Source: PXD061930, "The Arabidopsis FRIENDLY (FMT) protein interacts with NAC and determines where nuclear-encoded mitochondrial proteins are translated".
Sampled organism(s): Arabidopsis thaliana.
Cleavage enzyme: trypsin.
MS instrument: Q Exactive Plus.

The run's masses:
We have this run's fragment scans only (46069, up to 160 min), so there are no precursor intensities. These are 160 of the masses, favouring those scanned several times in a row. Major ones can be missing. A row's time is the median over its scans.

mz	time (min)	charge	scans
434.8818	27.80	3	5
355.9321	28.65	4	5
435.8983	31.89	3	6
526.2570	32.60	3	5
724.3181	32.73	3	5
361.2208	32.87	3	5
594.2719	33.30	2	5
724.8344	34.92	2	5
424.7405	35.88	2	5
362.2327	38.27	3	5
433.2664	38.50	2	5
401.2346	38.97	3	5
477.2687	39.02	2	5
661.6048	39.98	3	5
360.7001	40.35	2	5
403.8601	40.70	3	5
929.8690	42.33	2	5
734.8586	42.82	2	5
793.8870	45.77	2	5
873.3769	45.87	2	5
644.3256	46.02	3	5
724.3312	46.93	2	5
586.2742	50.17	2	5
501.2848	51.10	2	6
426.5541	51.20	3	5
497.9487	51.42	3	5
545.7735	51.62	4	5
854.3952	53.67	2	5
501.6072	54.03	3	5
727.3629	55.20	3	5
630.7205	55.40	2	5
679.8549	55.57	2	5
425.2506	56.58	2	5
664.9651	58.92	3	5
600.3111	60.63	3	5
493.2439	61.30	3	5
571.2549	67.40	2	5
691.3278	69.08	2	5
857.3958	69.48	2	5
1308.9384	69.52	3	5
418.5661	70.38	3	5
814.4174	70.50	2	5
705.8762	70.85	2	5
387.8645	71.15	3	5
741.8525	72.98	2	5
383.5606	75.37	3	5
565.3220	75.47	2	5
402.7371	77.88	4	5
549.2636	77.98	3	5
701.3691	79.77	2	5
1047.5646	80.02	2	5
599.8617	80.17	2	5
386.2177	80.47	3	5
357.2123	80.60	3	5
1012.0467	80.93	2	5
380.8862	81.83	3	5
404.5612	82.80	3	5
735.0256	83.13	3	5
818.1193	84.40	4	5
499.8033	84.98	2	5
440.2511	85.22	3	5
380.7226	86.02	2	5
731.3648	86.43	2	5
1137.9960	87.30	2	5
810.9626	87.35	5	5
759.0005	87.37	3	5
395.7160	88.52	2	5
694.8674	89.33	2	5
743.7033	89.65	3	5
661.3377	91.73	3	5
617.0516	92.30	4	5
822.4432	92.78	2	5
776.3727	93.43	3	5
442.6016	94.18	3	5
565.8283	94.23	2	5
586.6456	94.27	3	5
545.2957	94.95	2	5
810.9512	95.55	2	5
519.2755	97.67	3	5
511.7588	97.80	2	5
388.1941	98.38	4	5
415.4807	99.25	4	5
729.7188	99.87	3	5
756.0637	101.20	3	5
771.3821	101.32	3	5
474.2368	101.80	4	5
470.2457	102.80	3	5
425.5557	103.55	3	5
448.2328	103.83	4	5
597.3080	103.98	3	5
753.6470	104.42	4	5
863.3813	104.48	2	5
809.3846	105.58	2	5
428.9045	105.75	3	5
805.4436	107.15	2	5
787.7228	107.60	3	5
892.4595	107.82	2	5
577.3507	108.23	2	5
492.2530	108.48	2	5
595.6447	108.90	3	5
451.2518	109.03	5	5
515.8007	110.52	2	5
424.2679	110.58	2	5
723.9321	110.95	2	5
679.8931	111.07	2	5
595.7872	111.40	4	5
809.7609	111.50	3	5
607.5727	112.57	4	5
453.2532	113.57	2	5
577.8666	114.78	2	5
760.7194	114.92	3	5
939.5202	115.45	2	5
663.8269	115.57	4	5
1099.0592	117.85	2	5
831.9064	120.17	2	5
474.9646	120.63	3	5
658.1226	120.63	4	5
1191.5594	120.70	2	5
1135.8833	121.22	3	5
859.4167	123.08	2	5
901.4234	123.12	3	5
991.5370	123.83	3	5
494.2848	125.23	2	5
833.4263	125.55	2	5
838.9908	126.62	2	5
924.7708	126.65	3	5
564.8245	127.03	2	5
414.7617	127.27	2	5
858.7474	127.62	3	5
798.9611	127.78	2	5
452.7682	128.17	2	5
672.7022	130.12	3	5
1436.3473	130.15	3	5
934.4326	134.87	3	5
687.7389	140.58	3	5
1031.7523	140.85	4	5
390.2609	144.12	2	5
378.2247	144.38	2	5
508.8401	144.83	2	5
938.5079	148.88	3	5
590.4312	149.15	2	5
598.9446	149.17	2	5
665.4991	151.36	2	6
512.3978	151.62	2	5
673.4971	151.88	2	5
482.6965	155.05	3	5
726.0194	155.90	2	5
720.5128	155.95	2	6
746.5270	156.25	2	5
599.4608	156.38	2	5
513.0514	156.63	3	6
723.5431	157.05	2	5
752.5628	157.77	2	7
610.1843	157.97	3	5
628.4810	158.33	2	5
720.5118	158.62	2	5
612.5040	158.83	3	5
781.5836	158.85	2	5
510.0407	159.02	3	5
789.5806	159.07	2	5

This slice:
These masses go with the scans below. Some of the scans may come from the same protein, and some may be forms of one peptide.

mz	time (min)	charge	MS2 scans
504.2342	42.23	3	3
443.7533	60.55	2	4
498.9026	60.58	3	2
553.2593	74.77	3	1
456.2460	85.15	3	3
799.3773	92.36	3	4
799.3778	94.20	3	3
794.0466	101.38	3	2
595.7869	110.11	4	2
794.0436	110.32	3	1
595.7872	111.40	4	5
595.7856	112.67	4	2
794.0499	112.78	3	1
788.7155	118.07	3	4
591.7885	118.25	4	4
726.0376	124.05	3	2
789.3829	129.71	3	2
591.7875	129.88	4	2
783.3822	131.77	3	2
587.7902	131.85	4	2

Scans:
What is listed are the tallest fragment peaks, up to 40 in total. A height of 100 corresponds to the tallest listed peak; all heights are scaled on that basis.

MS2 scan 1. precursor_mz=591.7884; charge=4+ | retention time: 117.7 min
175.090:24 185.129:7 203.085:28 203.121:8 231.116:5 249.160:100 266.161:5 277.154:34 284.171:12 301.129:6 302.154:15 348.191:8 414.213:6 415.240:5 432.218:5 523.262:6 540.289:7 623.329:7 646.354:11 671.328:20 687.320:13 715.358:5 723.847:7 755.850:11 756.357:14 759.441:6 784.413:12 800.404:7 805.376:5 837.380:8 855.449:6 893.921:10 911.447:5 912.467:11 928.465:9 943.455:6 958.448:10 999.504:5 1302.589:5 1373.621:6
Fragment ions: 284.171 is y2 +HK | 540.289 is y4 +QQ | 671.328 is y5 +M | 784.413 is y6 +I | 855.449 is y7 +A | 912.467 is y8 +G | 1302.589 is y12 | 1373.621 is y13 +A | 687.320 is y13^2 | 755.850 is y14^2 +H | 837.380 is y15^2 +Y | 893.921 is y16^2 +L | 943.455 is y17^2 +V | 277.154 is b2 +YL | 348.191 is b3 +A | 266.161 is y2-H2O | 523.262 is y4-NH3 | 723.847 is y14-CH4SO^2 | 805.376 is y15-CH4SO^2 | 249.160 is a2 | 175.090 is int. AM-CO | 185.129 is int. LA | 203.085 is int. AM | 203.121 is int. MV-CO | 231.116 is int. MV | 301.129 is int. YH | 302.154 is int. AMV | 414.213 is int. LYH | 415.240 is int. LAMV | 756.357 is y14^2 isotope
Top hit: YLAMVLYHAGDM[Oxidation]AGAIMQQHK (confident)
From: Clustered mitochondria protein (FMT, F4J5S1)

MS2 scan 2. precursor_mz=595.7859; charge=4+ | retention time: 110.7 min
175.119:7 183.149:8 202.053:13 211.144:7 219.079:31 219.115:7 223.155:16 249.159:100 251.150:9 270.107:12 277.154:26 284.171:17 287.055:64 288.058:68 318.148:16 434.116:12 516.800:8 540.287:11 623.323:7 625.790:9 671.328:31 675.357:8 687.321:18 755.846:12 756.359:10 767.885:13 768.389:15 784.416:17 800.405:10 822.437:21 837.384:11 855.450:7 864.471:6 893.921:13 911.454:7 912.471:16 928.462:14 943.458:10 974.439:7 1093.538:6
Compared with scan 1, the neutral mass is about 15.99 Da heavier. Recurring here: scan 1's y6, y7, y8, y13^2, y14^2, y15^2, y16^2 and y17^2.
Fragment ions: 284.171 is y2 +HK | 540.287 is y4 +QQ | 671.328 is y5 +M | 784.416 is y6 +I | 855.450 is y7 +A | 912.471 is y8 +G | 687.321 is y13^2 | 755.846 is y14^2 +H | 837.384 is y15^2 +Y | 893.921 is y16^2 +L | 943.458 is y17^2 +V | 277.154 is b2 +YL | 625.790 is b11^2 | 911.454 is y17-CH4SO^2 | 249.159 is a2 | 219.079 is int. AM[Oxidation] | 318.148 is int. AM[Oxidation]V
Top hit: YLAM[Oxidation]VLYHAGDM[Oxidation]AGAIMQQHK (confident)
From: Clustered mitochondria protein (FMT, F4J5S1)

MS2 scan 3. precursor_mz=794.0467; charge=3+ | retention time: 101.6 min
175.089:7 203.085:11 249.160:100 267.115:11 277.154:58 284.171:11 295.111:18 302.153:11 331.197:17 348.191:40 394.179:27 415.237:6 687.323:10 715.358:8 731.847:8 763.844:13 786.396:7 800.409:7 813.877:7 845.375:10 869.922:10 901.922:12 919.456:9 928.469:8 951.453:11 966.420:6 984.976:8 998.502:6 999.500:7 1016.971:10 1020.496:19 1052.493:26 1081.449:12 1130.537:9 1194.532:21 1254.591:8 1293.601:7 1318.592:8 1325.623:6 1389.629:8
Compared with scan 1, the neutral mass is about 15.99 Da heavier. Shared peaks include scan 1's b2, b3 and y2. Moved by the same mass: that scan's y5 to 687.323, y6 to 800.409, y8 to 928.469, y12 to 1318.592, y13 to 1389.629.
Fragment ions: 284.171 is y2 +HK | 687.323 is y5 +M[Oxidation]QQ | 800.409 is y6 +I | 928.469 is y8 +GA | 999.500 is y9 +A | 1318.592 is y12 +GDM[Oxidation] | 1389.629 is y13 +A | 763.844 is y14^2 +H | 845.375 is y15^2 +Y | 901.922 is y16^2 +L | 951.453 is y17^2 +V | 1016.971 is y18^2 +M | 1052.493 is y19^2 +A | 277.154 is b2 +YL | 348.191 is b3 +A | 1254.591 is y12-CH4SO | 1325.623 is y13-CH4SO | 731.847 is y14-CH4SO^2 | 869.922 is y16-CH4SO^2 | 919.456 is y17-CH4SO^2 | 984.976 is y18-CH4SO^2 | 1020.496 is y19-CH4SO^2 | 249.160 is a2 | 175.089 is int. AM-CO | 203.085 is int. AM | 302.153 is int. AMV | 415.237 is int. LAMV
Top hit: YLAMVLYHAGDM[Oxidation]AGAIM[Oxidation]QQHK (confident)
From: Clustered mitochondria protein (FMT, F4J5S1)

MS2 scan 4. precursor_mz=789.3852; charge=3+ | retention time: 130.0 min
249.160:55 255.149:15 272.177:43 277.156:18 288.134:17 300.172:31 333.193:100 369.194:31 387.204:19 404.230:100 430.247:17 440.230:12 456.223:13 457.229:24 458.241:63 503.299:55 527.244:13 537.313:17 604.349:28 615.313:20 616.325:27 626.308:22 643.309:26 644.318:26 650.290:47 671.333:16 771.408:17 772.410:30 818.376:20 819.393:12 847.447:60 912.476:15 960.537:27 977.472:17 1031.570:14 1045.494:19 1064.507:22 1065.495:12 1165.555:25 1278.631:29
Fragment ions: 671.333 is y5 | 912.476 is y8 +GAI | 277.156 is b2 +YL | 249.160 is a2
Top hit: YLAMVLYHAGDM[Oxidation]AGAIMQQHK via the M+2 peak (unlikely); or YLAM[Oxidation]VLYHAGDMAGAIMQQHK via the M+2 peak (unlikely)
From: Clustered mitochondria protein (FMT, F4J5S1), if the peptide is right

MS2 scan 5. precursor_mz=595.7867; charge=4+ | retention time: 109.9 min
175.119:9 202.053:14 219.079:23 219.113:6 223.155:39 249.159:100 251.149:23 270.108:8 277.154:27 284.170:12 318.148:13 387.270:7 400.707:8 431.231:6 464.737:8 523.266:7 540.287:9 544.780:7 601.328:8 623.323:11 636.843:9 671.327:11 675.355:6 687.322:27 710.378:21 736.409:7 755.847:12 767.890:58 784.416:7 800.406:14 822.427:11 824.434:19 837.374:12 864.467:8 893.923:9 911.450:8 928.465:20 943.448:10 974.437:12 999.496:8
Same neutral mass as scan 3, in a different charge state, but 8 min later. A modification may sit on another residue here, which would move the fragments between the two sites. Shared peaks include scan 3's b2, y2, y5, y6, y8 and y9.
Fragment ions: 284.170 is y2 +HK | 540.287 is y4 +QQ | 687.322 is y5 +M[Oxidation] | 800.406 is y6 +I | 400.707 is y6^2 | 928.465 is y8 +GA | 464.737 is y8^2 | 999.496 is y9 +A | 755.847 is y14^2 | 837.374 is y15^2 +Y | 893.923 is y16^2 +L | 943.448 is y17^2 +V | 277.154 is b2 +YL | 523.266 is y4-NH3 | 623.323 is y5-CH4SO | 736.409 is y6-CH4SO | 864.467 is y8-CH4SO | 911.450 is y17-CH4SO^2 | 431.231 is b4-CH4SO | 249.159 is a2 | 219.079 is int. AM[Oxidation] | 318.148 is int. AM[Oxidation]V
Top hit: YLAM[Oxidation]VLYHAGDMAGAIM[Oxidation]QQHK (confident)
From: Clustered mitochondria protein (FMT, F4J5S1)

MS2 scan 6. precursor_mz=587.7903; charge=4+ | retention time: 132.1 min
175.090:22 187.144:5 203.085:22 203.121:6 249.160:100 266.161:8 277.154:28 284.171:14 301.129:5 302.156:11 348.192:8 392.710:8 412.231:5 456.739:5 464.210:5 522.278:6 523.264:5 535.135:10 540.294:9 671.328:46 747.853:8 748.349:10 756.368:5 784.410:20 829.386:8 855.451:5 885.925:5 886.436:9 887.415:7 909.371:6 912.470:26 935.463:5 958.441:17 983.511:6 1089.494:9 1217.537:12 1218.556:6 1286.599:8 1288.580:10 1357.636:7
Compared with scan 1, the neutral mass is about 15.99 Da lighter. Recurring here: scan 1's b2, b3, y2, y4, y5, y6, y7 and y8. Moved by the same mass, divided by the ion's charge: that scan's y12 to 1286.599, y13 to 1357.636, y14^2 to 747.853, y15^2 to 829.386, y16^2 to 885.925.
Fragment ions: 284.171 is y2 +HK | 412.231 is y3 +Q | 540.294 is y4 +Q | 671.328 is y5 +M | 784.410 is y6 +I | 392.710 is y6^2 | 855.451 is y7 +A | 912.470 is y8 +G | 456.739 is y8^2 | 983.511 is y9 +A | 1286.599 is y12 +GDM | 1357.636 is y13 +A | 747.853 is y14^2 +H | 829.386 is y15^2 +Y | 885.925 is y16^2 +L | 935.463 is y17^2 +V | 277.154 is b2 +YL | 348.192 is b3 +A | 266.161 is y2-H2O | 522.278 is y4-H2O | 523.264 is y4-NH3 | 249.160 is a2 | 175.090 is int. AM-CO | 203.085 is int. AM | 301.129 is int. YH | 302.156 is int. AMV | 748.349 is y14^2 isotope
Top hit: YLAMVLYHAGDMAGAIMQQHK (confident)
From: Clustered mitochondria protein (FMT, F4J5S1)

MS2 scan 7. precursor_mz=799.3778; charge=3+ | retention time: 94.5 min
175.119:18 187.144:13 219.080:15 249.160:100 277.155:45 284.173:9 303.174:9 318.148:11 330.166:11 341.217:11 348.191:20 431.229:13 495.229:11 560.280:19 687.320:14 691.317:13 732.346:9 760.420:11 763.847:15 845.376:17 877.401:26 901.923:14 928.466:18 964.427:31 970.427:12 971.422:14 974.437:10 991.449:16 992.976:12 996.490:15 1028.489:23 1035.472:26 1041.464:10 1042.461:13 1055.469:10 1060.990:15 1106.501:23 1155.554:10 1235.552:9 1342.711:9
Fragment ions: 284.173 is y2 +HK | 763.847 is y14^2 | 845.376 is y15^2 +Y | 901.923 is y16^2 +L | 277.155 is b2 +YL | 348.191 is b3 +A | 495.229 is b4 +M[Oxidation] | 691.317 is b12^2 | 431.229 is b4-CH4SO | 249.160 is a2 | 318.148 is int. AM[Oxidation]V
Top hit: YLAM[Oxidation]VLYHAGDMAGAIM[Dioxidation]QQHK (unlikely); or YLAM[Oxidation]VLYHAGDM[Dioxidation]AGAIMQQHK (unlikely)
From: Clustered mitochondria protein (FMT, F4J5S1), if the peptide is right

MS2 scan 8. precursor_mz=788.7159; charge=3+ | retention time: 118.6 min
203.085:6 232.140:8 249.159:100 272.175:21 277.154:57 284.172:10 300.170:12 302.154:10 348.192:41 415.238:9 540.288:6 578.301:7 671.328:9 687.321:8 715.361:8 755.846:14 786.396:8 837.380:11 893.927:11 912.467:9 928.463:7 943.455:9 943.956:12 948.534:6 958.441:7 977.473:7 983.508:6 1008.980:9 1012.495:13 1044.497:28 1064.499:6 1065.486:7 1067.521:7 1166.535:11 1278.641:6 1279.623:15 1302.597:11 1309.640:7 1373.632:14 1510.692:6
The same neutral mass as scan 1, in a different charge state. Recurring here: scan 1's y8, y12, y13, y13^2, y14^2, y15^2, y16^2 and y17^2.
Fragment ions: 284.172 is y2 +HK | 540.288 is y4 +QQ | 671.328 is y5 +M | 912.467 is y8 +GAI | 983.508 is y9 +A | 1302.597 is y12 +GDM[Oxidation] | 1373.632 is y13 +A | 687.321 is y13^2 | 1510.692 is y14 +H | 755.846 is y14^2 | 837.380 is y15^2 +Y | 893.927 is y16^2 +L | 943.455 is y17^2 +V | 1008.980 is y18^2 +M | 1044.497 is y19^2 +A | 277.154 is b2 +YL | 348.192 is b3 +A | 578.301 is b5 +MV | 1309.640 is y13-CH4SO | 1012.495 is y19-CH4SO^2 | 249.159 is a2 | 203.085 is int. AM | 302.154 is int. AMV | 415.238 is int. LAMV | 943.956 is y17^2 isotope
Top hit: YLAMVLYHAGDM[Oxidation]AGAIMQQHK (confident)
From: Clustered mitochondria protein (FMT, F4J5S1)

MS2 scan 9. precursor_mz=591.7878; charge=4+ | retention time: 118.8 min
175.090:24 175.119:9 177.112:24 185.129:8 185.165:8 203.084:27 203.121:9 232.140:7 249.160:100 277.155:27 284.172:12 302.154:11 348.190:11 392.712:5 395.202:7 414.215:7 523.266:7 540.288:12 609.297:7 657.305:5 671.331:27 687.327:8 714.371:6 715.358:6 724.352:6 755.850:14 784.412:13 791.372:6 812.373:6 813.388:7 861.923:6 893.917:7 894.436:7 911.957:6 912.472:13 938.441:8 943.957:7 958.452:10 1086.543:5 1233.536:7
The same precursor as scan 1. Recurring here: scan 1's y2, y4, y5, y6, y8, y13^2, y14^2 and y16^2.
Fragment ions: 284.172 is y2 +HK | 540.288 is y4 +QQ | 671.331 is y5 +M | 784.412 is y6 +I | 392.712 is y6^2 | 912.472 is y8 +GA | 687.327 is y13^2 | 755.850 is y14^2 +H | 893.917 is y16^2 +LY | 277.155 is b2 +YL | 348.190 is b3 +A | 395.202 is y3-NH3 | 523.266 is y4-NH3 | 861.923 is y16-CH4SO^2 | 249.160 is a2 | 175.090 is int. AM-CO | 185.129 is int. LA | 203.084 is int. AM | 302.154 is int. AMV | 414.215 is int. LYH
Top hit: YLAMVLYHAGDM[Oxidation]AGAIMQQHK (confident)
From: Clustered mitochondria protein (FMT, F4J5S1)

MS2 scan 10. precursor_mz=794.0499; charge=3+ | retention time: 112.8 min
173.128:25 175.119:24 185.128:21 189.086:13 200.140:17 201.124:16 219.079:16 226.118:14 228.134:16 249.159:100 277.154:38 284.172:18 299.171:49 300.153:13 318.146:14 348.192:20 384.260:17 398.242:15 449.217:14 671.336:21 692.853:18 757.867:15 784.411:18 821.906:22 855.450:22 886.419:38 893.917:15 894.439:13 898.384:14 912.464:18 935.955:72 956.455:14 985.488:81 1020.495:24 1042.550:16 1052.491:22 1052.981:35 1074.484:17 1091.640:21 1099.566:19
Same precursor as scan 3, but 11 min later. A modification may sit on another residue here, which would move the fragments between the two sites. Shared peaks include that scan's b2, b3, y2 and y19^2.
Fragment ions: 284.172 is y2 +HK | 671.336 is y5 +MQQ | 784.411 is y6 +I | 855.450 is y7 +A | 912.464 is y8 +G | 893.917 is y16^2 | 1052.491 is y19^2 +AM[Oxidation]V | 277.154 is b2 +YL | 348.192 is b3 +A | 1020.495 is y19-CH4SO^2 | 249.159 is a2 | 318.146 is int. AM[Oxidation]V
Top hit: YLAM[Oxidation]VLYHAGDM[Oxidation]AGAIMQQHK (probable)
From: Clustered mitochondria protein (FMT, F4J5S1)

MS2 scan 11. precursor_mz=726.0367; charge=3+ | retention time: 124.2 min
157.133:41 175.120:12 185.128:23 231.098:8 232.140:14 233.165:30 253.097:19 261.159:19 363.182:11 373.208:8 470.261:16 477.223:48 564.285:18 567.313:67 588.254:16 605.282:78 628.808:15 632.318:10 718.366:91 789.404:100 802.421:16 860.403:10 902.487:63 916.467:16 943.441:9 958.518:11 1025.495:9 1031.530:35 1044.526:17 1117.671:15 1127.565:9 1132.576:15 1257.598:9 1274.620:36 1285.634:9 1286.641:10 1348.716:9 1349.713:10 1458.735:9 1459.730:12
Fragment ions: 175.120 is y1 +R | 232.140 is y2 +G | 363.182 is y3 +M | 477.223 is y4 +N | 605.282 is y5 +Q | 718.366 is y6 +L | 789.404 is y7 +A | 902.487 is y8 +L | 1031.530 is y9 +E | 1132.576 is y10 +T | 185.128 is b2 +AL | 632.318 is b5 +FYH | 802.421 is b7 +GL | 916.467 is b8 +N | 1044.526 is b9 +Q | 1274.620 is b11 +TE | 1458.735 is b13 +LA | 588.254 is y5-NH3 | 1127.565 is b10-H2O | 564.285 is b10-H2O^2 | 1257.598 is b11-NH3 | 628.808 is b11-H2O^2 | 157.133 is a2 | 231.098 is int. TE | 233.165 is int. LF-CO | 261.159 is int. LF | 1459.730 is b13 isotope
Top hit: ALFYHGLNQTELALQNMGR (confident)
From: Clustered mitochondria protein (FMT, F4J5S1)

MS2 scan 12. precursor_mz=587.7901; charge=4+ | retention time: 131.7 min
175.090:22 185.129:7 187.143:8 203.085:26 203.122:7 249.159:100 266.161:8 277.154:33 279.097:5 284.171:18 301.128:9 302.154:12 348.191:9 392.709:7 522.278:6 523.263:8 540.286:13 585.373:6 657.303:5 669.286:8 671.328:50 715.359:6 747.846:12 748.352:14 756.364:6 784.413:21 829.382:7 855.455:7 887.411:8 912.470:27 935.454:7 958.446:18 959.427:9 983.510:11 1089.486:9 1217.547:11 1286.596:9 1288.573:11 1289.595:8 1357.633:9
Same precursor as scan 6 and at about the same time. Recurring here: scan 6's y7, y8, y9, y12, y13, y14^2, y15^2 and y17^2.
Fragment ions: 284.171 is y2 +HK | 540.286 is y4 +QQ | 671.328 is y5 +M | 784.413 is y6 +I | 392.709 is y6^2 | 855.455 is y7 +A | 912.470 is y8 +G | 983.510 is y9 +A | 1286.596 is y12 +GDM | 1357.633 is y13 +A | 747.846 is y14^2 +H | 829.382 is y15^2 +Y | 935.454 is y17^2 +VL | 277.154 is b2 +YL | 348.191 is b3 +A | 266.161 is y2-H2O | 522.278 is y4-H2O | 523.263 is y4-NH3 | 249.159 is a2 | 175.090 is int. AM-CO | 185.129 is int. LA | 203.085 is int. AM | 301.128 is int. YH | 302.154 is int. AMV | 748.352 is y14^2 isotope
Top hit: YLAMVLYHAGDMAGAIMQQHK (confident)
From: Clustered mitochondria protein (FMT, F4J5S1)

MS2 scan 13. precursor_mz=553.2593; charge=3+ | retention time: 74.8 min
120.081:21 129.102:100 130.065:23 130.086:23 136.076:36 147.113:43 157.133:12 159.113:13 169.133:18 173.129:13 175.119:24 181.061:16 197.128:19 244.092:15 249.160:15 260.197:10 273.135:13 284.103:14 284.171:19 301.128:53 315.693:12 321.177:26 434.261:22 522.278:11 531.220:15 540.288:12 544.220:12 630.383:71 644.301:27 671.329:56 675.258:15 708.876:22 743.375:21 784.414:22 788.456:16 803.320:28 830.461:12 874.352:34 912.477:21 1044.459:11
Compared with scan 12, the neutral mass is about 690.38 Da lighter. Recurring here: that scan's y2, y4, y5, y6 and y8.
Fragment ions: 147.113 is y1 +K | 284.171 is y2 +H | 540.288 is y4 +QQ | 671.329 is y5 +M | 784.414 is y6 +I | 912.477 is y8 +GA | 301.128 is b2 +YH | 544.220 is b5 +AGD | 675.258 is b6 +M | 803.320 is b8 +AG | 874.352 is b9 +A | 129.102 is y1-H2O | 130.086 is y1-NH3 | 522.278 is y4-H2O | 273.135 is a2 | 244.092 is int. AGD | 136.076 is imm Y
Top hit: YHAGDMAGAIMQQHK (confident)
From: Clustered mitochondria protein (FMT, F4J5S1)

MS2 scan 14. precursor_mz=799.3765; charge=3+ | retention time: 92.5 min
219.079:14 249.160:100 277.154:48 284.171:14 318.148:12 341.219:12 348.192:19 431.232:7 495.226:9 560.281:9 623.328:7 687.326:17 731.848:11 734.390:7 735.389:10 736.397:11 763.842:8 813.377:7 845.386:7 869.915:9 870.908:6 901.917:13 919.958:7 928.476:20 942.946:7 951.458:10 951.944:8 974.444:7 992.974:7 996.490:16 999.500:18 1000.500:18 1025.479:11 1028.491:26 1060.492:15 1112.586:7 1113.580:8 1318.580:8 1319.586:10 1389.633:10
Fragment ions: 284.171 is y2 +HK | 1318.580 is y12 | 1389.633 is y13 +A | 763.842 is y14^2 +H | 845.386 is y15^2 +Y | 901.917 is y16^2 +L | 951.458 is y17^2 +V | 1060.492 is y19^2 +AM[Oxidation] | 277.154 is b2 +YL | 348.192 is b3 +A | 495.226 is b4 +M[Oxidation] | 942.946 is y17-NH3^2 | 1028.491 is y19-CH4SO^2 | 431.232 is b4-CH4SO | 249.160 is a2 | 219.079 is int. AM[Oxidation] | 318.148 is int. AM[Oxidation]V | 1319.586 is y12 isotope
Top hit: YLAM[Oxidation]VLYHAGDM[Dioxidation]AGAIMQQHK (unlikely); or YLAM[Oxidation]VLYHAGDMAGAIM[Dioxidation]QQHK (unlikely)
From: Clustered mitochondria protein (FMT, F4J5S1), if the peptide is right

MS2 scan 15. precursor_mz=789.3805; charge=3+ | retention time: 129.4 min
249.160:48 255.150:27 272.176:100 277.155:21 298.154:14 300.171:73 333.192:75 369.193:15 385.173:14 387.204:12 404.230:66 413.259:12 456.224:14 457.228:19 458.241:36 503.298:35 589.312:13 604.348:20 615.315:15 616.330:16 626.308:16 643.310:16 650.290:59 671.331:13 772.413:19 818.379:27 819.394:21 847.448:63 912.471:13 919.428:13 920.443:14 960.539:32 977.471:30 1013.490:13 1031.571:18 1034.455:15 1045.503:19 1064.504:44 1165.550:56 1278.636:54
Fragment ions: 671.331 is y5 | 912.471 is y8 +GAI | 277.155 is b2 +YL | 249.160 is a2
Top hit: YLAMVLYHAGDM[Oxidation]AGAIMQQHK via the M+2 peak (unlikely); or YLAM[Oxidation]VLYHAGDMAGAIMQQHK via the M+2 peak (unlikely)
From: Clustered mitochondria protein (FMT, F4J5S1), if the peptide is right

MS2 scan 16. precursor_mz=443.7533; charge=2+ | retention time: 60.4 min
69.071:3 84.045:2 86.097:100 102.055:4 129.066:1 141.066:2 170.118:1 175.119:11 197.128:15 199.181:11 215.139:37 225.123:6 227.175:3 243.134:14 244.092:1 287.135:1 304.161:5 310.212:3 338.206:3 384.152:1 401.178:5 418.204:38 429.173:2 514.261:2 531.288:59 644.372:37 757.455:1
Fragment ions: 175.119 is y1 +R | 304.161 is y2 +E | 418.204 is y3 +N | 531.288 is y4 +I | 644.372 is y5 +I | 757.455 is y6 +L | 243.134 is b2 +EL | 287.135 is y2-NH3 | 401.178 is y3-NH3 | 514.261 is y4-NH3 | 225.123 is b2-H2O | 338.206 is b3-H2O | 102.055 is a1 | 215.139 is a2 | 199.181 is int. LI-CO | 227.175 is int. LI | 244.092 is int. NE | 84.045 is imm E-H2O | 86.097 is imm L/I
Top hit: ELIINER (confident)
From: Clustered mitochondria protein (FMT, F4J5S1)

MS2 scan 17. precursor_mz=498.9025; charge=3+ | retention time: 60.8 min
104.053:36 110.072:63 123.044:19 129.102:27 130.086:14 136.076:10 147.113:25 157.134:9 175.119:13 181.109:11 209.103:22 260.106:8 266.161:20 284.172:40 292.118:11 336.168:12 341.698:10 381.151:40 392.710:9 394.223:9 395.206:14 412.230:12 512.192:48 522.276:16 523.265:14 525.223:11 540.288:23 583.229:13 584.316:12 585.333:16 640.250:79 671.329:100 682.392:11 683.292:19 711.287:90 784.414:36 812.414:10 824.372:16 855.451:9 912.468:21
Against scan 13, the neutral mass is about 163.07 Da lighter. The peaks in common include that scan's y1, y2, y4, y5, y6 and y8. Shifted by that mass: scan 13's b5 to 381.151 (b4 here), b6 to 512.192 (b5 here), b8 to 640.250 (b7 here), b9 to 711.287 (b8 here).
Fragment ions: 147.113 is y1 +K | 284.172 is y2 +H | 412.230 is y3 +Q | 540.288 is y4 +Q | 671.329 is y5 +M | 336.168 is y5^2 | 784.414 is y6 +I | 392.710 is y6^2 | 855.451 is y7 +A | 912.468 is y8 +G | 209.103 is b2 +HA | 381.151 is b4 +GD | 512.192 is b5 +M | 583.229 is b6 +A | 292.118 is b6^2 | 640.250 is b7 +G | 711.287 is b8 +A | 824.372 is b9 +I | 129.102 is y1-H2O | 130.086 is y1-NH3 | 266.161 is y2-H2O | 395.206 is y3-NH3 | 522.276 is y4-H2O | 523.265 is y4-NH3 | 181.109 is a2 | 683.292 is a8 | 260.106 is int. MQ | 525.223 is int. MQQH | 104.053 is imm M | 110.072 is imm H
Top hit: HAGDMAGAIMQQHK (confident)
From: Clustered mitochondria protein (FMT, F4J5S1)

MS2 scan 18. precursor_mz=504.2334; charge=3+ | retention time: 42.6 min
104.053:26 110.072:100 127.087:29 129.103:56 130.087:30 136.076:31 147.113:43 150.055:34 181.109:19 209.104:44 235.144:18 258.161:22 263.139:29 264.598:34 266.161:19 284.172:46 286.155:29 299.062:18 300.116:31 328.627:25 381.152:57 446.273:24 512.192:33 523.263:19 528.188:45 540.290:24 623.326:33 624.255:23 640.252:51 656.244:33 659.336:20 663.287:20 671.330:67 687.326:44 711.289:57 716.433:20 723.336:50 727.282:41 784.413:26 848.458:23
Compared with scan 17, this peptide measures about 15.99 Da heavier. Recurring here: that scan's b2, b4, y1, y2, y4, y5 and y6. Moved by the same mass, divided by the ion's charge: scan 17's b5 to 528.188, b6^2 to 300.116, b7 to 656.244, b8 to 727.282.
Fragment ions: 147.113 is y1 +K | 284.172 is y2 +H | 540.290 is y4 +QQ | 671.330 is y5 +M | 784.413 is y6 +I | 687.326 is y13^2 | 209.104 is b2 +HA | 381.152 is b4 +GD | 528.188 is b5 +M[Oxidation] | 264.598 is b5^2 | 300.116 is b6^2 +A | 656.244 is b7 +G | 328.627 is b7^2 | 727.282 is b8 +A | 129.103 is y1-H2O | 130.087 is y1-NH3 | 266.161 is y2-H2O | 523.263 is y4-NH3 | 663.287 is b8-CH4SO | 181.109 is a2 | 104.053 is imm M | 110.072 is imm H
Top hit: HAGDM[Oxidation]AGAIMQQHK (confident)
From: Clustered mitochondria protein (FMT, F4J5S1)

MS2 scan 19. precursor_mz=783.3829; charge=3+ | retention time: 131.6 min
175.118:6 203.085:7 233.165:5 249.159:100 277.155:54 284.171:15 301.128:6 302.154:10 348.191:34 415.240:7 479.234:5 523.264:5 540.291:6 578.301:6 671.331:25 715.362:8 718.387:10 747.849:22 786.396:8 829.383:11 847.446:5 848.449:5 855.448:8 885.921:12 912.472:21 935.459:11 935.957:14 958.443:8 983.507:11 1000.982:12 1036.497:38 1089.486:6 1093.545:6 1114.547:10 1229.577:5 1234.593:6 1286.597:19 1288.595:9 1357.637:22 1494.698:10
Same neutral mass as scan 12, in a different charge state and at about the same time. Recurring here: scan 12's y7, y8, y9, y12, y13, y14^2, y15^2 and y17^2.
Fragment ions: 284.171 is y2 +HK | 540.291 is y4 +QQ | 671.331 is y5 +M | 855.448 is y7 +AI | 912.472 is y8 +G | 983.507 is y9 +A | 1114.547 is y10 +M | 1229.577 is y11 +D | 1286.597 is y12 +G | 1357.637 is y13 +A | 1494.698 is y14 +H | 747.849 is y14^2 | 829.383 is y15^2 +Y | 885.921 is y16^2 +L | 935.459 is y17^2 +V | 1000.982 is y18^2 +M | 1036.497 is y19^2 +A | 277.155 is b2 +YL | 348.191 is b3 +A | 479.234 is b4 +M | 578.301 is b5 +V | 1234.593 is b11 | 523.264 is y4-NH3 | 249.159 is a2 | 203.085 is int. AM | 301.128 is int. YH | 302.154 is int. AMV | 415.240 is int. LAMV | 935.957 is y17^2 isotope
Top hit: YLAMVLYHAGDMAGAIMQQHK (confident)
From: Clustered mitochondria protein (FMT, F4J5S1)

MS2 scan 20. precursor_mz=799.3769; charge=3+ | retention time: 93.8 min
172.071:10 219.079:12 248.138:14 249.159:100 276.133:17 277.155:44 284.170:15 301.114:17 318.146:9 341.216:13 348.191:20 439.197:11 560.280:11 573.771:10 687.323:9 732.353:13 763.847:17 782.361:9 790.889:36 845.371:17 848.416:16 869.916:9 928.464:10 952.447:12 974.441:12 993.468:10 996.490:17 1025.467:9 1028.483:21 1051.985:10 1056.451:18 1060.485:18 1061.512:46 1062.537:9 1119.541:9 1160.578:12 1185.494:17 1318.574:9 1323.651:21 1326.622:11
Fragment ions: 284.170 is y2 +HK | 573.771 is y10^2 | 1318.574 is y12 +GD | 763.847 is y14^2 +HA | 845.371 is y15^2 +Y | 1060.485 is y19^2 | 277.155 is b2 +YL | 348.191 is b3 +A | 1028.483 is y19-CH4SO^2 | 1051.985 is y19-NH3^2 | 249.159 is a2 | 318.146 is int. AM[Oxidation]V
Top hit: YLAM[Oxidation]VLYHAGDMAGAIM[Dioxidation]QQHK (unlikely); or YLAM[Oxidation]VLYHAGDM[Dioxidation]AGAIMQQHK (unlikely); or YLAMVLYHAGDM[Dioxidation]AGAIM[Oxidation]QQHK (unlikely)
From: Clustered mitochondria protein (FMT, F4J5S1), if the peptide is right

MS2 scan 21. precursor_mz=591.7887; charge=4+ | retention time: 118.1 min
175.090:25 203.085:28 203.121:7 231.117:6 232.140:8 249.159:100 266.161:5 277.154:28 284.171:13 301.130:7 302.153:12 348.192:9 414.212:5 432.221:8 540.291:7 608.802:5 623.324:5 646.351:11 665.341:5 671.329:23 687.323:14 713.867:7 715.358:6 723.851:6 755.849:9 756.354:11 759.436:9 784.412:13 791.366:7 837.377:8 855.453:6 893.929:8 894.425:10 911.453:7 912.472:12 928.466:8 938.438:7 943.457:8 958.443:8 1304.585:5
Same neutral mass as scan 8, in a different charge state. The peaks in common include that scan's y4, y5, y8, y13^2, y14^2, y15^2, y16^2 and y17^2.
Fragment ions: 284.171 is y2 +HK | 540.291 is y4 +QQ | 671.329 is y5 +M | 784.412 is y6 +I | 855.453 is y7 +A | 912.472 is y8 +G | 687.323 is y13^2 | 755.849 is y14^2 +H | 837.377 is y15^2 +Y | 893.929 is y16^2 +L | 943.457 is y17^2 +V | 277.154 is b2 +YL | 348.192 is b3 +A | 266.161 is y2-H2O | 723.851 is y14-CH4SO^2 | 911.453 is y17-CH4SO^2 | 608.802 is b11-H2O^2 | 249.159 is a2 | 175.090 is int. AM-CO | 203.085 is int. AM | 203.121 is int. MV-CO | 231.117 is int. MV | 301.130 is int. YH | 302.153 is int. AMV | 414.212 is int. LYH | 756.354 is y14^2 isotope | 894.425 is y16^2 isotope
Top hit: YLAMVLYHAGDM[Oxidation]AGAIMQQHK (confident)
From: Clustered mitochondria protein (FMT, F4J5S1)

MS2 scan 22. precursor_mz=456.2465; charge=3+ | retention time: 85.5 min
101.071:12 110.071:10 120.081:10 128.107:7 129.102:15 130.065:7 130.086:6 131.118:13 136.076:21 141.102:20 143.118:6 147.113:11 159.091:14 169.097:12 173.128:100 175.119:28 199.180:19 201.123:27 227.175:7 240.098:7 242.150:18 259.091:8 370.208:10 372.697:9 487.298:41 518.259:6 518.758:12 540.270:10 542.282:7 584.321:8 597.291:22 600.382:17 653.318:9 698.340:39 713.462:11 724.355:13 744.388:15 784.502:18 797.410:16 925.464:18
Fragment ions: 175.119 is y1 +R | 540.270 is y4 +PMH | 597.291 is y5 +G | 698.340 is y6 +T | 797.410 is y7 +V | 925.464 is y8 +Q | 201.123 is b2 +SI | 518.259 is y9-H2O^2 | 173.128 is a2 | 199.180 is int. IL-CO | 227.175 is int. IL | 242.150 is int. LQ | 370.208 is int. LQQ | 101.071 is imm Q | 110.071 is imm H
Top hit: SILQQVTGPMHR (confident)
From: Clustered mitochondria protein (FMT, F4J5S1)

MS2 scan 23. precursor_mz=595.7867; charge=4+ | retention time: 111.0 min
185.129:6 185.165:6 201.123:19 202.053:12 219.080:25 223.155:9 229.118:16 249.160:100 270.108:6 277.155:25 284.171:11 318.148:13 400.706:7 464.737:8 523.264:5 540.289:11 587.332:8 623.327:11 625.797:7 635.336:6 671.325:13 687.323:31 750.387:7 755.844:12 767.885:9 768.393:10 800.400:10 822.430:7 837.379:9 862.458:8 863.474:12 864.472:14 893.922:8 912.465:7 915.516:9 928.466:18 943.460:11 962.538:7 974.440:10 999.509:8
The same precursor as scan 5. Shared peaks include scan 5's y6^2, y8, y8^2, y9, y14^2, y15^2, y16^2 and y17^2.
Fragment ions: 284.171 is y2 +HK | 540.289 is y4 +QQ | 687.323 is y5 +M[Oxidation] | 800.400 is y6 +I | 400.706 is y6^2 | 928.466 is y8 +GA | 464.737 is y8^2 | 999.509 is y9 +A | 755.844 is y14^2 | 837.379 is y15^2 +Y | 893.922 is y16^2 +L | 943.460 is y17^2 +V | 277.155 is b2 +YL | 625.797 is b11^2 | 523.264 is y4-NH3 | 623.327 is y5-CH4SO | 864.472 is y8-CH4SO | 249.160 is a2 | 185.129 is int. LA | 219.080 is int. AM[Oxidation] | 318.148 is int. AM[Oxidation]V
Top hit: YLAM[Oxidation]VLYHAGDMAGAIM[Oxidation]QQHK (confident)
From: Clustered mitochondria protein (FMT, F4J5S1)

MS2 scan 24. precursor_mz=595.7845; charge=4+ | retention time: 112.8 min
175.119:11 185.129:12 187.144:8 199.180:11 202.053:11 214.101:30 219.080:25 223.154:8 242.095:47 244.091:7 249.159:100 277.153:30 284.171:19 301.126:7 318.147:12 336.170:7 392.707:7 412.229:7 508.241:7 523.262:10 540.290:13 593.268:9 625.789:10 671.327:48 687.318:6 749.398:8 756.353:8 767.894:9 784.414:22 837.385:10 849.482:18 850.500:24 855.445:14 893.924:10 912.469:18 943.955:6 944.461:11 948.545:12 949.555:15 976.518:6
Same precursor as scan 2, but 2 min later. The peaks in common include that scan's y4, y5, y6, y7, y8, y13^2, y15^2 and y16^2.
Fragment ions: 284.171 is y2 +HK | 412.229 is y3 +Q | 540.290 is y4 +Q | 671.327 is y5 +M | 336.170 is y5^2 | 784.414 is y6 +I | 392.707 is y6^2 | 855.445 is y7 +A | 912.469 is y8 +G | 687.318 is y13^2 | 837.385 is y15^2 +YH | 893.924 is y16^2 +L | 277.153 is b2 +YL | 625.789 is b11^2 | 523.262 is y4-NH3 | 249.159 is a2 | 185.129 is int. LA | 219.080 is int. AM[Oxidation] | 244.091 is int. AGD | 301.126 is int. YH | 318.147 is int. AM[Oxidation]V
Top hit: YLAM[Oxidation]VLYHAGDM[Oxidation]AGAIMQQHK (confident)
From: Clustered mitochondria protein (FMT, F4J5S1)

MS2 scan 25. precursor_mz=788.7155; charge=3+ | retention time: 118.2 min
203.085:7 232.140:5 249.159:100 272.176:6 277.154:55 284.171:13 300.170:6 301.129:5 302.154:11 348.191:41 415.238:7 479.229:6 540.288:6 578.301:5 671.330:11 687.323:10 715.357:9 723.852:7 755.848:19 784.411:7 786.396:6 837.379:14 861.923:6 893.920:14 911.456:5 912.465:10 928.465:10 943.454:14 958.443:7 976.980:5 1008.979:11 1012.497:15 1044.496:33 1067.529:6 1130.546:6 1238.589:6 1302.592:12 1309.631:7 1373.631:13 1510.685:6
Same neutral mass as scan 1, in a different charge state. The peaks in common include that scan's y8, y12, y13, y13^2, y14^2, y15^2, y16^2 and y17^2.
Fragment ions: 284.171 is y2 +HK | 540.288 is y4 +QQ | 671.330 is y5 +M | 784.411 is y6 +I | 912.465 is y8 +GA | 1130.546 is y10 +M[Oxidation]A | 1302.592 is y12 +GD | 1373.631 is y13 +A | 687.323 is y13^2 | 1510.685 is y14 +H | 755.848 is y14^2 | 837.379 is y15^2 +Y | 893.920 is y16^2 +L | 943.454 is y17^2 +V | 1008.979 is y18^2 +M | 1044.496 is y19^2 +A | 277.154 is b2 +YL | 348.191 is b3 +A | 479.229 is b4 +M | 578.301 is b5 +V | 1238.589 is y12-CH4SO | 1309.631 is y13-CH4SO | 723.852 is y14-CH4SO^2 | 861.923 is y16-CH4SO^2 | 911.456 is y17-CH4SO^2 | 976.980 is y18-CH4SO^2 | 1012.497 is y19-CH4SO^2 | 249.159 is a2 | 203.085 is int. AM | 301.129 is int. YH | 302.154 is int. AMV | 415.238 is int. LAMV
Top hit: YLAMVLYHAGDM[Oxidation]AGAIMQQHK (probable)
From: Clustered mitochondria protein (FMT, F4J5S1)

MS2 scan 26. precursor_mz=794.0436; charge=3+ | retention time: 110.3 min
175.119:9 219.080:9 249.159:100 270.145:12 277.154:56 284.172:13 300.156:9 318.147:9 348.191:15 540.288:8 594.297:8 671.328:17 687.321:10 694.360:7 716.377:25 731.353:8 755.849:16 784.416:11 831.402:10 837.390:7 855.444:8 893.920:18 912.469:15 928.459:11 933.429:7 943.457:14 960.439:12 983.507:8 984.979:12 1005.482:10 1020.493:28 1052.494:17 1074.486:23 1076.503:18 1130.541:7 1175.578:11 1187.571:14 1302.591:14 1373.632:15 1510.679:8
Same neutral mass as scan 24, in a different charge state, but 3 min earlier. Shared peaks include that scan's y4, y5, y6, y7, y8, y13^2, y15^2 and y16^2.
Fragment ions: 284.172 is y2 +HK | 540.288 is y4 +QQ | 671.328 is y5 +M | 784.416 is y6 +I | 855.444 is y7 +A | 912.469 is y8 +G | 983.507 is y9 +A | 1130.541 is y10 +M[Oxidation] | 1302.591 is y12 +GD | 1373.632 is y13 +A | 687.321 is y13^2 | 1510.679 is y14 +H | 755.849 is y14^2 | 837.390 is y15^2 +Y | 893.920 is y16^2 +L | 943.457 is y17^2 +V | 1052.494 is y19^2 +AM[Oxidation] | 277.154 is b2 +YL | 348.191 is b3 +A | 594.297 is b5 +M[Oxidation]V | 1020.493 is y19-CH4SO^2 | 249.159 is a2 | 219.080 is int. AM[Oxidation] | 318.147 is int. AM[Oxidation]V
Top hit: YLAM[Oxidation]VLYHAGDM[Oxidation]AGAIMQQHK (confident)
From: Clustered mitochondria protein (FMT, F4J5S1)

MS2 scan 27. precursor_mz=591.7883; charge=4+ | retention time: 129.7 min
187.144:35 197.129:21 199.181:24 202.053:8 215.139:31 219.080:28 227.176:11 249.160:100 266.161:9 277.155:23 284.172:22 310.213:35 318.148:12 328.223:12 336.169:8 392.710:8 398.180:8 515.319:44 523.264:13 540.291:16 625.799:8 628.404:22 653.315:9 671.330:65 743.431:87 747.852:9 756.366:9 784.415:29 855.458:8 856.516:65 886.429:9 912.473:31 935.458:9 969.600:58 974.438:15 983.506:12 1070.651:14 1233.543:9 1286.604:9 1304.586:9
The same precursor as scan 1, but 12 min later. A modification may sit on another residue here, which would move the fragments between the two sites. Shared peaks include scan 1's b2, y2, y4, y5, y6, y7 and y8.
Fragment ions: 284.172 is y2 +HK | 540.291 is y4 +QQ | 671.330 is y5 +M | 336.169 is y5^2 | 784.415 is y6 +I | 392.710 is y6^2 | 855.458 is y7 +A | 912.473 is y8 +G | 983.506 is y9 +A | 1286.604 is y12 +GDM | 747.852 is y14^2 +HA | 935.458 is y17^2 +VLY | 277.155 is b2 +YL | 625.799 is b11^2 | 266.161 is y2-H2O | 523.264 is y4-NH3 | 249.160 is a2 | 318.148 is int. AM[Oxidation]V
Top hit: YLAM[Oxidation]VLYHAGDMAGAIMQQHK (confident)
From: Clustered mitochondria protein (FMT, F4J5S1)

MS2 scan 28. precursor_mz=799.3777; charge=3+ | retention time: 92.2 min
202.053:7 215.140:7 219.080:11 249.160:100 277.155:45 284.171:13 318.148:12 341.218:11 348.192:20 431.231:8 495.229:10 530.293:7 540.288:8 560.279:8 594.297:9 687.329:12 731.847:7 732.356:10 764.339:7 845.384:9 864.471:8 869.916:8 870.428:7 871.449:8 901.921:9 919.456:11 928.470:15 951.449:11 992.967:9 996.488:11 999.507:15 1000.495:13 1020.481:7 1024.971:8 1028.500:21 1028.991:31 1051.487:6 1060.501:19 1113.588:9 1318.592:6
Against scan 10, the neutral mass is about 15.98 Da heavier. Shared peaks include that scan's b2, b3 and y2. Moved by the same mass, divided by the ion's charge: scan 10's y16^2 to 901.921, y19^2 to 1060.501.
Fragment ions: 284.171 is y2 +HK | 540.288 is y4 +QQ | 1318.592 is y12 | 845.384 is y15^2 +YHA | 901.921 is y16^2 +L | 951.449 is y17^2 +V | 1024.971 is y18^2 +M[Oxidation] | 1060.501 is y19^2 +A | 277.155 is b2 +YL | 348.192 is b3 +A | 495.229 is b4 +M[Oxidation] | 594.297 is b5 +V | 870.428 is b7 +LY | 992.967 is b18^2 | 1051.487 is y19-H2O^2 | 431.231 is b4-CH4SO | 249.160 is a2 | 219.080 is int. AM[Oxidation] | 318.148 is int. AM[Oxidation]V
Top hit: YLAM[Oxidation]VLYHAGDM[Dioxidation]AGAIMQQHK (possible); or YLAM[Oxidation]VLYHAGDMAGAIM[Dioxidation]QQHK (unlikely)
From: Clustered mitochondria protein (FMT, F4J5S1)

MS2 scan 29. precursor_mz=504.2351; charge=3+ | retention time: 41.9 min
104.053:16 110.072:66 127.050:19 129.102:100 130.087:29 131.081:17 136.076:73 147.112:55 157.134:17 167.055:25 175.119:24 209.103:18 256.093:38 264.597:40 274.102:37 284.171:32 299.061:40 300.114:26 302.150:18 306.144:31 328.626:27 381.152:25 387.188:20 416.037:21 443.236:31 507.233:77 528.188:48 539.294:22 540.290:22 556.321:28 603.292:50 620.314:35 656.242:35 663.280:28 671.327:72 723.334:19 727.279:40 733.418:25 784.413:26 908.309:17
Same precursor as scan 18. The peaks in common include scan 18's b7, b7^2, b8, y1, y2, y4, y5 and y6.
Fragment ions: 147.112 is y1 +K | 284.171 is y2 +H | 540.290 is y4 +QQ | 671.327 is y5 +M | 784.413 is y6 +I | 209.103 is b2 +HA | 381.152 is b4 +GD | 528.188 is b5 +M[Oxidation] | 264.597 is b5^2 | 300.114 is b6^2 +A | 656.242 is b7 +G | 328.626 is b7^2 | 727.279 is b8 +A | 129.102 is y1-H2O | 130.087 is y1-NH3 | 663.280 is b8-CH4SO | 104.053 is imm M | 110.072 is imm H
Top hit: HAGDM[Oxidation]AGAIMQQHK (confident)
From: Clustered mitochondria protein (FMT, F4J5S1)

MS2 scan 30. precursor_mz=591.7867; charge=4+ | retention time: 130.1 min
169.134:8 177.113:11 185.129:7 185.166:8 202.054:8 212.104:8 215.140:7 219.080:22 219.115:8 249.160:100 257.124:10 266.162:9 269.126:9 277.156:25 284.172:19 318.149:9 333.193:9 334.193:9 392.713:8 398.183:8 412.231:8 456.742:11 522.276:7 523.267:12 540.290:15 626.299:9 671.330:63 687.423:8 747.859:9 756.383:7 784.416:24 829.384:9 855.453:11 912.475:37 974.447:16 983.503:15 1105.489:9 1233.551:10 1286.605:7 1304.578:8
The same precursor as scan 9, but 11 min later. A modification may sit on another residue here, which would move the fragments between the two sites. The peaks in common include that scan's b2, y2, y4, y5, y6, y6^2 and y8.
Fragment ions: 284.172 is y2 +HK | 412.231 is y3 +Q | 540.290 is y4 +Q | 671.330 is y5 +M | 784.416 is y6 +I | 392.713 is y6^2 | 855.453 is y7 +A | 912.475 is y8 +G | 456.742 is y8^2 | 983.503 is y9 +A | 1286.605 is y12 +GDM | 747.859 is y14^2 +HA | 829.384 is y15^2 +Y | 277.156 is b2 +YL | 266.162 is y2-H2O | 522.276 is y4-H2O | 523.267 is y4-NH3 | 249.160 is a2 | 185.129 is int. LA | 219.080 is int. AM[Oxidation] | 257.124 is int. QQ | 318.149 is int. AM[Oxidation]V
Top hit: YLAM[Oxidation]VLYHAGDMAGAIMQQHK (confident)
From: Clustered mitochondria protein (FMT, F4J5S1)

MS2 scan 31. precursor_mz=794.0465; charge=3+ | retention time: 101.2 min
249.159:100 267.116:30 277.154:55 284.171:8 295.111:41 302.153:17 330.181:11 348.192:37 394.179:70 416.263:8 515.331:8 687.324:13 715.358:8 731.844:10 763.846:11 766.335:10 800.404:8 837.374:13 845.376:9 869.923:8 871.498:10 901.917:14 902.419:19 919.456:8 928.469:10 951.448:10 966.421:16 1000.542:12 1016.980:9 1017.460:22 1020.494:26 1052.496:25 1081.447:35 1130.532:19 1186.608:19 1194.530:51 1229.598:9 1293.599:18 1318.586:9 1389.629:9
Same neutral mass as scan 5, at another charge, but 9 min earlier. A modification may sit on another residue here, which would move the fragments between the two sites. Recurring here: scan 5's b2, y2, y5, y6 and y8.
Fragment ions: 284.171 is y2 +HK | 687.324 is y5 +M[Oxidation]QQ | 800.404 is y6 +I | 928.469 is y8 +GA | 1318.586 is y12 | 1389.629 is y13 +A | 763.846 is y14^2 +H | 845.376 is y15^2 +Y | 901.917 is y16^2 +L | 951.448 is y17^2 +V | 1016.980 is y18^2 +M | 1052.496 is y19^2 +A | 277.154 is b2 +YL | 348.192 is b3 +A | 731.844 is y14-CH4SO^2 | 869.923 is y16-CH4SO^2 | 919.456 is y17-CH4SO^2 | 1020.494 is y19-CH4SO^2 | 330.181 is b3-H2O | 249.159 is a2 | 302.153 is int. AMV | 902.419 is y16^2 isotope
Top hit: YLAMVLYHAGDM[Oxidation]AGAIM[Oxidation]QQHK (confident)
From: Clustered mitochondria protein (FMT, F4J5S1)

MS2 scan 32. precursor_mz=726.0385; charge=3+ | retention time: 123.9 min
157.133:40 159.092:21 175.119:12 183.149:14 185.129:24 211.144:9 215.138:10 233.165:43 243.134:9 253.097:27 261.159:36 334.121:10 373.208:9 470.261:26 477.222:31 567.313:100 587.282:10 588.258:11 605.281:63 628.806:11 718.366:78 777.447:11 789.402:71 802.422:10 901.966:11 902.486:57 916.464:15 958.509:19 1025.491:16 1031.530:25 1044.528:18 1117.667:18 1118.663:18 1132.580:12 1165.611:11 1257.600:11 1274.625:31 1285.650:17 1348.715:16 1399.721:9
The same precursor as scan 11 and at about the same time. Recurring here: scan 11's y1, y4, y5, y6, y7, y8, y9 and y10.
Fragment ions: 175.119 is y1 +R | 477.222 is y4 +NMG | 605.281 is y5 +Q | 718.366 is y6 +L | 789.402 is y7 +A | 902.486 is y8 +L | 1031.530 is y9 +E | 1132.580 is y10 +T | 185.129 is b2 +AL | 802.422 is b7 | 916.464 is b8 +N | 1044.528 is b9 +Q | 1274.625 is b11 +TE | 588.258 is y5-NH3 | 1257.600 is b11-NH3 | 628.806 is b11-H2O^2 | 157.133 is a2 | 215.138 is int. EL-CO | 233.165 is int. LF-CO | 243.134 is int. EL | 261.159 is int. LF
Top hit: ALFYHGLNQTELALQNMGR (confident)
From: Clustered mitochondria protein (FMT, F4J5S1)

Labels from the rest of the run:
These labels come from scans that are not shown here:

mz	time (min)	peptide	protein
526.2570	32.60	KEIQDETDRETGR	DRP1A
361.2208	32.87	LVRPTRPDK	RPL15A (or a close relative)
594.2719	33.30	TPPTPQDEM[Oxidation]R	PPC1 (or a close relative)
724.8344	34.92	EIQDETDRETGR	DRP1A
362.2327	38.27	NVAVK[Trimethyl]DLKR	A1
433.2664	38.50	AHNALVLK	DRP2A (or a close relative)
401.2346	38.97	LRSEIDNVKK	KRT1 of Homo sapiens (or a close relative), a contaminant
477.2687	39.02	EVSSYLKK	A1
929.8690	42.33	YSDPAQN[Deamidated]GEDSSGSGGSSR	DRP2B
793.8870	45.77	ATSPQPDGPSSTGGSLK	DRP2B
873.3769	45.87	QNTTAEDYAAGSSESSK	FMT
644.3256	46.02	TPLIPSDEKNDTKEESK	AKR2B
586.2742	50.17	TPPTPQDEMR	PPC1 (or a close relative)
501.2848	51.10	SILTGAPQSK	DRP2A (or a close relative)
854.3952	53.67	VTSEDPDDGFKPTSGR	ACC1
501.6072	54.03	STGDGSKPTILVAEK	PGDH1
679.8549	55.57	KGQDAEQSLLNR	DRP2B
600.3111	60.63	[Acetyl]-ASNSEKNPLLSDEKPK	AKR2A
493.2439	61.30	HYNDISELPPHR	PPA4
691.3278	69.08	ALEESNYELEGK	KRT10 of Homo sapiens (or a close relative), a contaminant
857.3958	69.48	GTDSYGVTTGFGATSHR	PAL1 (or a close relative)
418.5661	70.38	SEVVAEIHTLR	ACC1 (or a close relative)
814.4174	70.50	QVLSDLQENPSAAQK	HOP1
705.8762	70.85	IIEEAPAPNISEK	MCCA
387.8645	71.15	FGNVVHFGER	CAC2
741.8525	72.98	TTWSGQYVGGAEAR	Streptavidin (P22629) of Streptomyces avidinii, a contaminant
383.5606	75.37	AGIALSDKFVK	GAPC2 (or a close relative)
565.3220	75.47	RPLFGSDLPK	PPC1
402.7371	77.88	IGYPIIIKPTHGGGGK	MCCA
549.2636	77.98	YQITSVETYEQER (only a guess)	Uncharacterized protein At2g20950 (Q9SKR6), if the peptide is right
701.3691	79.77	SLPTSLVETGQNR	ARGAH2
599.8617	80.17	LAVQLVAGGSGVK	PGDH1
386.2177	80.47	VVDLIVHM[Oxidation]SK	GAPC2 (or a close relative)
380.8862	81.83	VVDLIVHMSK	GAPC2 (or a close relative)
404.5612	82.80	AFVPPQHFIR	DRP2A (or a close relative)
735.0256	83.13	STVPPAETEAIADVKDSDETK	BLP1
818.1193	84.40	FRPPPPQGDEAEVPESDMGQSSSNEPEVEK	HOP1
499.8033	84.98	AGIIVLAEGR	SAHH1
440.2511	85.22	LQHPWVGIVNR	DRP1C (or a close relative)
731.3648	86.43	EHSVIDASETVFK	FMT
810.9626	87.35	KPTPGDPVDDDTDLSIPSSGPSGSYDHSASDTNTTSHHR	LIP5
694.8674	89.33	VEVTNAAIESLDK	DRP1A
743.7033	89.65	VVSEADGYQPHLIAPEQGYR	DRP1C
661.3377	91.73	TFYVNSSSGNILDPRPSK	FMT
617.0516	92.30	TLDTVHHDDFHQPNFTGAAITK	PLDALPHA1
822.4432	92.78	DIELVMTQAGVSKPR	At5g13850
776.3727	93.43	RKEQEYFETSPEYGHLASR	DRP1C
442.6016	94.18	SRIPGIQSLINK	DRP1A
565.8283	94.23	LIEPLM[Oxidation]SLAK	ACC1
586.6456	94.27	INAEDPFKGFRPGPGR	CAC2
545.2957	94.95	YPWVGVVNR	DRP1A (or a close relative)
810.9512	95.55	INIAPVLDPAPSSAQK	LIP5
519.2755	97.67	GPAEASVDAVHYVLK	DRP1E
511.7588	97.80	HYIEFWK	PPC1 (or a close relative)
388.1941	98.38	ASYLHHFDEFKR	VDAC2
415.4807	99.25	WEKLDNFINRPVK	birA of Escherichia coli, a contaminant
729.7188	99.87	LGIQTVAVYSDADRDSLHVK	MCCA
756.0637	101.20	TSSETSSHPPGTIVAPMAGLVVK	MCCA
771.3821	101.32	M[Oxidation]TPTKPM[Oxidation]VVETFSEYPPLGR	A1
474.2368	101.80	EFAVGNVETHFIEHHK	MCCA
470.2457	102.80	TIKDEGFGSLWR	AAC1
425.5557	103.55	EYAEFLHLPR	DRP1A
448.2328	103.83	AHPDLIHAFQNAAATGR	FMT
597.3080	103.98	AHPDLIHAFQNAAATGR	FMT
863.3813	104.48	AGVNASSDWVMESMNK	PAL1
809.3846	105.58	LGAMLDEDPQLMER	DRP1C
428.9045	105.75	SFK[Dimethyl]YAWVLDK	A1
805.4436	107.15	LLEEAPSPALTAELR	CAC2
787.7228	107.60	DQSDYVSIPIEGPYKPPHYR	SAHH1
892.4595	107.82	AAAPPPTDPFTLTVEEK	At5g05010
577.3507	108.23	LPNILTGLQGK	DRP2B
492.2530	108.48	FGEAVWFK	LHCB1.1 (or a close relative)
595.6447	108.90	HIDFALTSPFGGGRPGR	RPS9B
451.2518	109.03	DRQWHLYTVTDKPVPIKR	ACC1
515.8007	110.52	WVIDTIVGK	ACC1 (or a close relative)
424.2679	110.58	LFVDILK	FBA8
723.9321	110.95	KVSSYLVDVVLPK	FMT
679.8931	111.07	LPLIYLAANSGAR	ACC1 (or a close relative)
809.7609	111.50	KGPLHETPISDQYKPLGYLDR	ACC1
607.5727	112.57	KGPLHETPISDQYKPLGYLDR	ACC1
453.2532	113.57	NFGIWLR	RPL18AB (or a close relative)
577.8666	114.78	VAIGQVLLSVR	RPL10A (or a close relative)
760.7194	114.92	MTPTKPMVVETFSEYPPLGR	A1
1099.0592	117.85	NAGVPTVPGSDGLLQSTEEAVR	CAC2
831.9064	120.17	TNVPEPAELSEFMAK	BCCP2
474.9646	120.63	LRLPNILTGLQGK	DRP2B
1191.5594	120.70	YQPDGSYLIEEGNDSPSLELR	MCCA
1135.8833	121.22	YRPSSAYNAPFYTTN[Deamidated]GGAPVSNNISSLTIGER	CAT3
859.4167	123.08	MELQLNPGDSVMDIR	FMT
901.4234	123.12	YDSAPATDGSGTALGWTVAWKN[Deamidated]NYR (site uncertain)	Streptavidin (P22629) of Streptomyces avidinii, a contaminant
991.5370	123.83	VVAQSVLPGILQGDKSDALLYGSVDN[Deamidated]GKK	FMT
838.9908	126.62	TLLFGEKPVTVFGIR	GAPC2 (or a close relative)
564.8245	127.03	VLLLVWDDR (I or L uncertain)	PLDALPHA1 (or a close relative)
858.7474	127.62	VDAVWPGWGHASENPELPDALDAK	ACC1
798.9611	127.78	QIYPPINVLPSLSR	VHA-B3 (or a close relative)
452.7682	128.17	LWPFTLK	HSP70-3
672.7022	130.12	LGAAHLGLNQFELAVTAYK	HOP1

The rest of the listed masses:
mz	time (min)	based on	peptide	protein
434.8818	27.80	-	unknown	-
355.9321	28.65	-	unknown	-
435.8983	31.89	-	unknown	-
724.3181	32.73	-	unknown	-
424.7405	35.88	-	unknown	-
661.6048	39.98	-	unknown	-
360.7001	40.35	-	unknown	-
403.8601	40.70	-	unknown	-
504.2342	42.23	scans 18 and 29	HAGDM[Oxidation]AGAIMQQHK	FMT
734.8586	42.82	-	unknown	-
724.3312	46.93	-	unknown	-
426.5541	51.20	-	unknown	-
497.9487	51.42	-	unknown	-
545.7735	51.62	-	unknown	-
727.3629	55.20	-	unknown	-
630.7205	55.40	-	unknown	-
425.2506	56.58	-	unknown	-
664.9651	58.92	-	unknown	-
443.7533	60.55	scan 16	ELIINER	FMT
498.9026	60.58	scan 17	HAGDMAGAIMQQHK	FMT
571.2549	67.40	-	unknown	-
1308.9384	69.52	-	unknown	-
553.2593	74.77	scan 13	YHAGDMAGAIMQQHK	FMT
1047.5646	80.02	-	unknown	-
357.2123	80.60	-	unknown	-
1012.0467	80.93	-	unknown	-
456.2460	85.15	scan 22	SILQQVTGPMHR	FMT
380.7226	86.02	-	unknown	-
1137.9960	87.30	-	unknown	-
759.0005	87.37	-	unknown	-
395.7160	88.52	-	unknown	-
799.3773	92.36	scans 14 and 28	YLAM[Oxidation]VLYHAGDM[Dioxidation]AGAIMQQHK (site uncertain)	FMT
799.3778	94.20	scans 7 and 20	YLAM[Oxidation]VLYHAGDMAGAIM[Dioxidation]QQHK (only a guess)	FMT, if the peptide is right
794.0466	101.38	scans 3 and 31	YLAMVLYHAGDM[Oxidation]AGAIM[Oxidation]QQHK	FMT
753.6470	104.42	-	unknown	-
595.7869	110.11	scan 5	YLAM[Oxidation]VLYHAGDMAGAIM[Oxidation]QQHK	FMT
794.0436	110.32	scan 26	YLAM[Oxidation]VLYHAGDM[Oxidation]AGAIMQQHK	FMT
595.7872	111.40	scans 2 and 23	YLAM[Oxidation]VLYHAGDMAGAIM[Oxidation]QQHK	FMT
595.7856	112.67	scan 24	YLAM[Oxidation]VLYHAGDM[Oxidation]AGAIMQQHK	FMT
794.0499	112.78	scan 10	YLAM[Oxidation]VLYHAGDM[Oxidation]AGAIMQQHK	FMT
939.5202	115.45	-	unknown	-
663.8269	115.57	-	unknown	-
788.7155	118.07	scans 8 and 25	YLAMVLYHAGDM[Oxidation]AGAIMQQHK	FMT
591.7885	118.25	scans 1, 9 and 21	YLAMVLYHAGDM[Oxidation]AGAIMQQHK	FMT
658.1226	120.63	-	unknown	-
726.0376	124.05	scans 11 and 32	ALFYHGLNQTELALQNMGR	FMT
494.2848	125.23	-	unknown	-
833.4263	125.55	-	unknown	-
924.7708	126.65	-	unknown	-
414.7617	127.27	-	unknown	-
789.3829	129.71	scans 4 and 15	YLAMVLYHAGDM[Oxidation]AGAIMQQHK via the M+2 peak (only a guess)	FMT, if the peptide is right
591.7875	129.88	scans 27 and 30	YLAM[Oxidation]VLYHAGDMAGAIMQQHK	FMT
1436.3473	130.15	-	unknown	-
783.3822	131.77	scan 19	YLAMVLYHAGDMAGAIMQQHK	FMT
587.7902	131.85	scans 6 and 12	YLAMVLYHAGDMAGAIMQQHK	FMT
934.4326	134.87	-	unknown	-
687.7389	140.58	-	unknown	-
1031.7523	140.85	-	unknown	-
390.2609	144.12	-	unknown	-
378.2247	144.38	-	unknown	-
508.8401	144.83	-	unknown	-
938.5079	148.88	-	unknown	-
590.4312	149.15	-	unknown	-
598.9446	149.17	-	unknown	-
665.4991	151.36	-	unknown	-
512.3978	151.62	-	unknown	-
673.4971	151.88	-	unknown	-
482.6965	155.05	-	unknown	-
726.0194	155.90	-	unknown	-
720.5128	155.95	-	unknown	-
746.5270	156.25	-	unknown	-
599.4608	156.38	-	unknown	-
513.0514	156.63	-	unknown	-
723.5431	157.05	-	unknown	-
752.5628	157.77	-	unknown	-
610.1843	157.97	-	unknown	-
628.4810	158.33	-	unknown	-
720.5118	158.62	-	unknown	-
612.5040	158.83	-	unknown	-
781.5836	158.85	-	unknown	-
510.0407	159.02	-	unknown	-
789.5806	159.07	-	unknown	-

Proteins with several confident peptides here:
- Scans 1, 2, 3, 5, 6, 8, 9, 10, 11, 12, 13, 16, 17, 18, 19, 21, 22, 23, 24, 25, 26, 27, 28, 29, 30, 31 and 32: 6 peptides of Clustered mitochondria protein (FMT, F4J5S1). These scans cover residues 1053-1064, 1072-1099 and 1116-1134 of its 1407 residues. Scans 4, 7, 14, 15 and 20 may belong here too.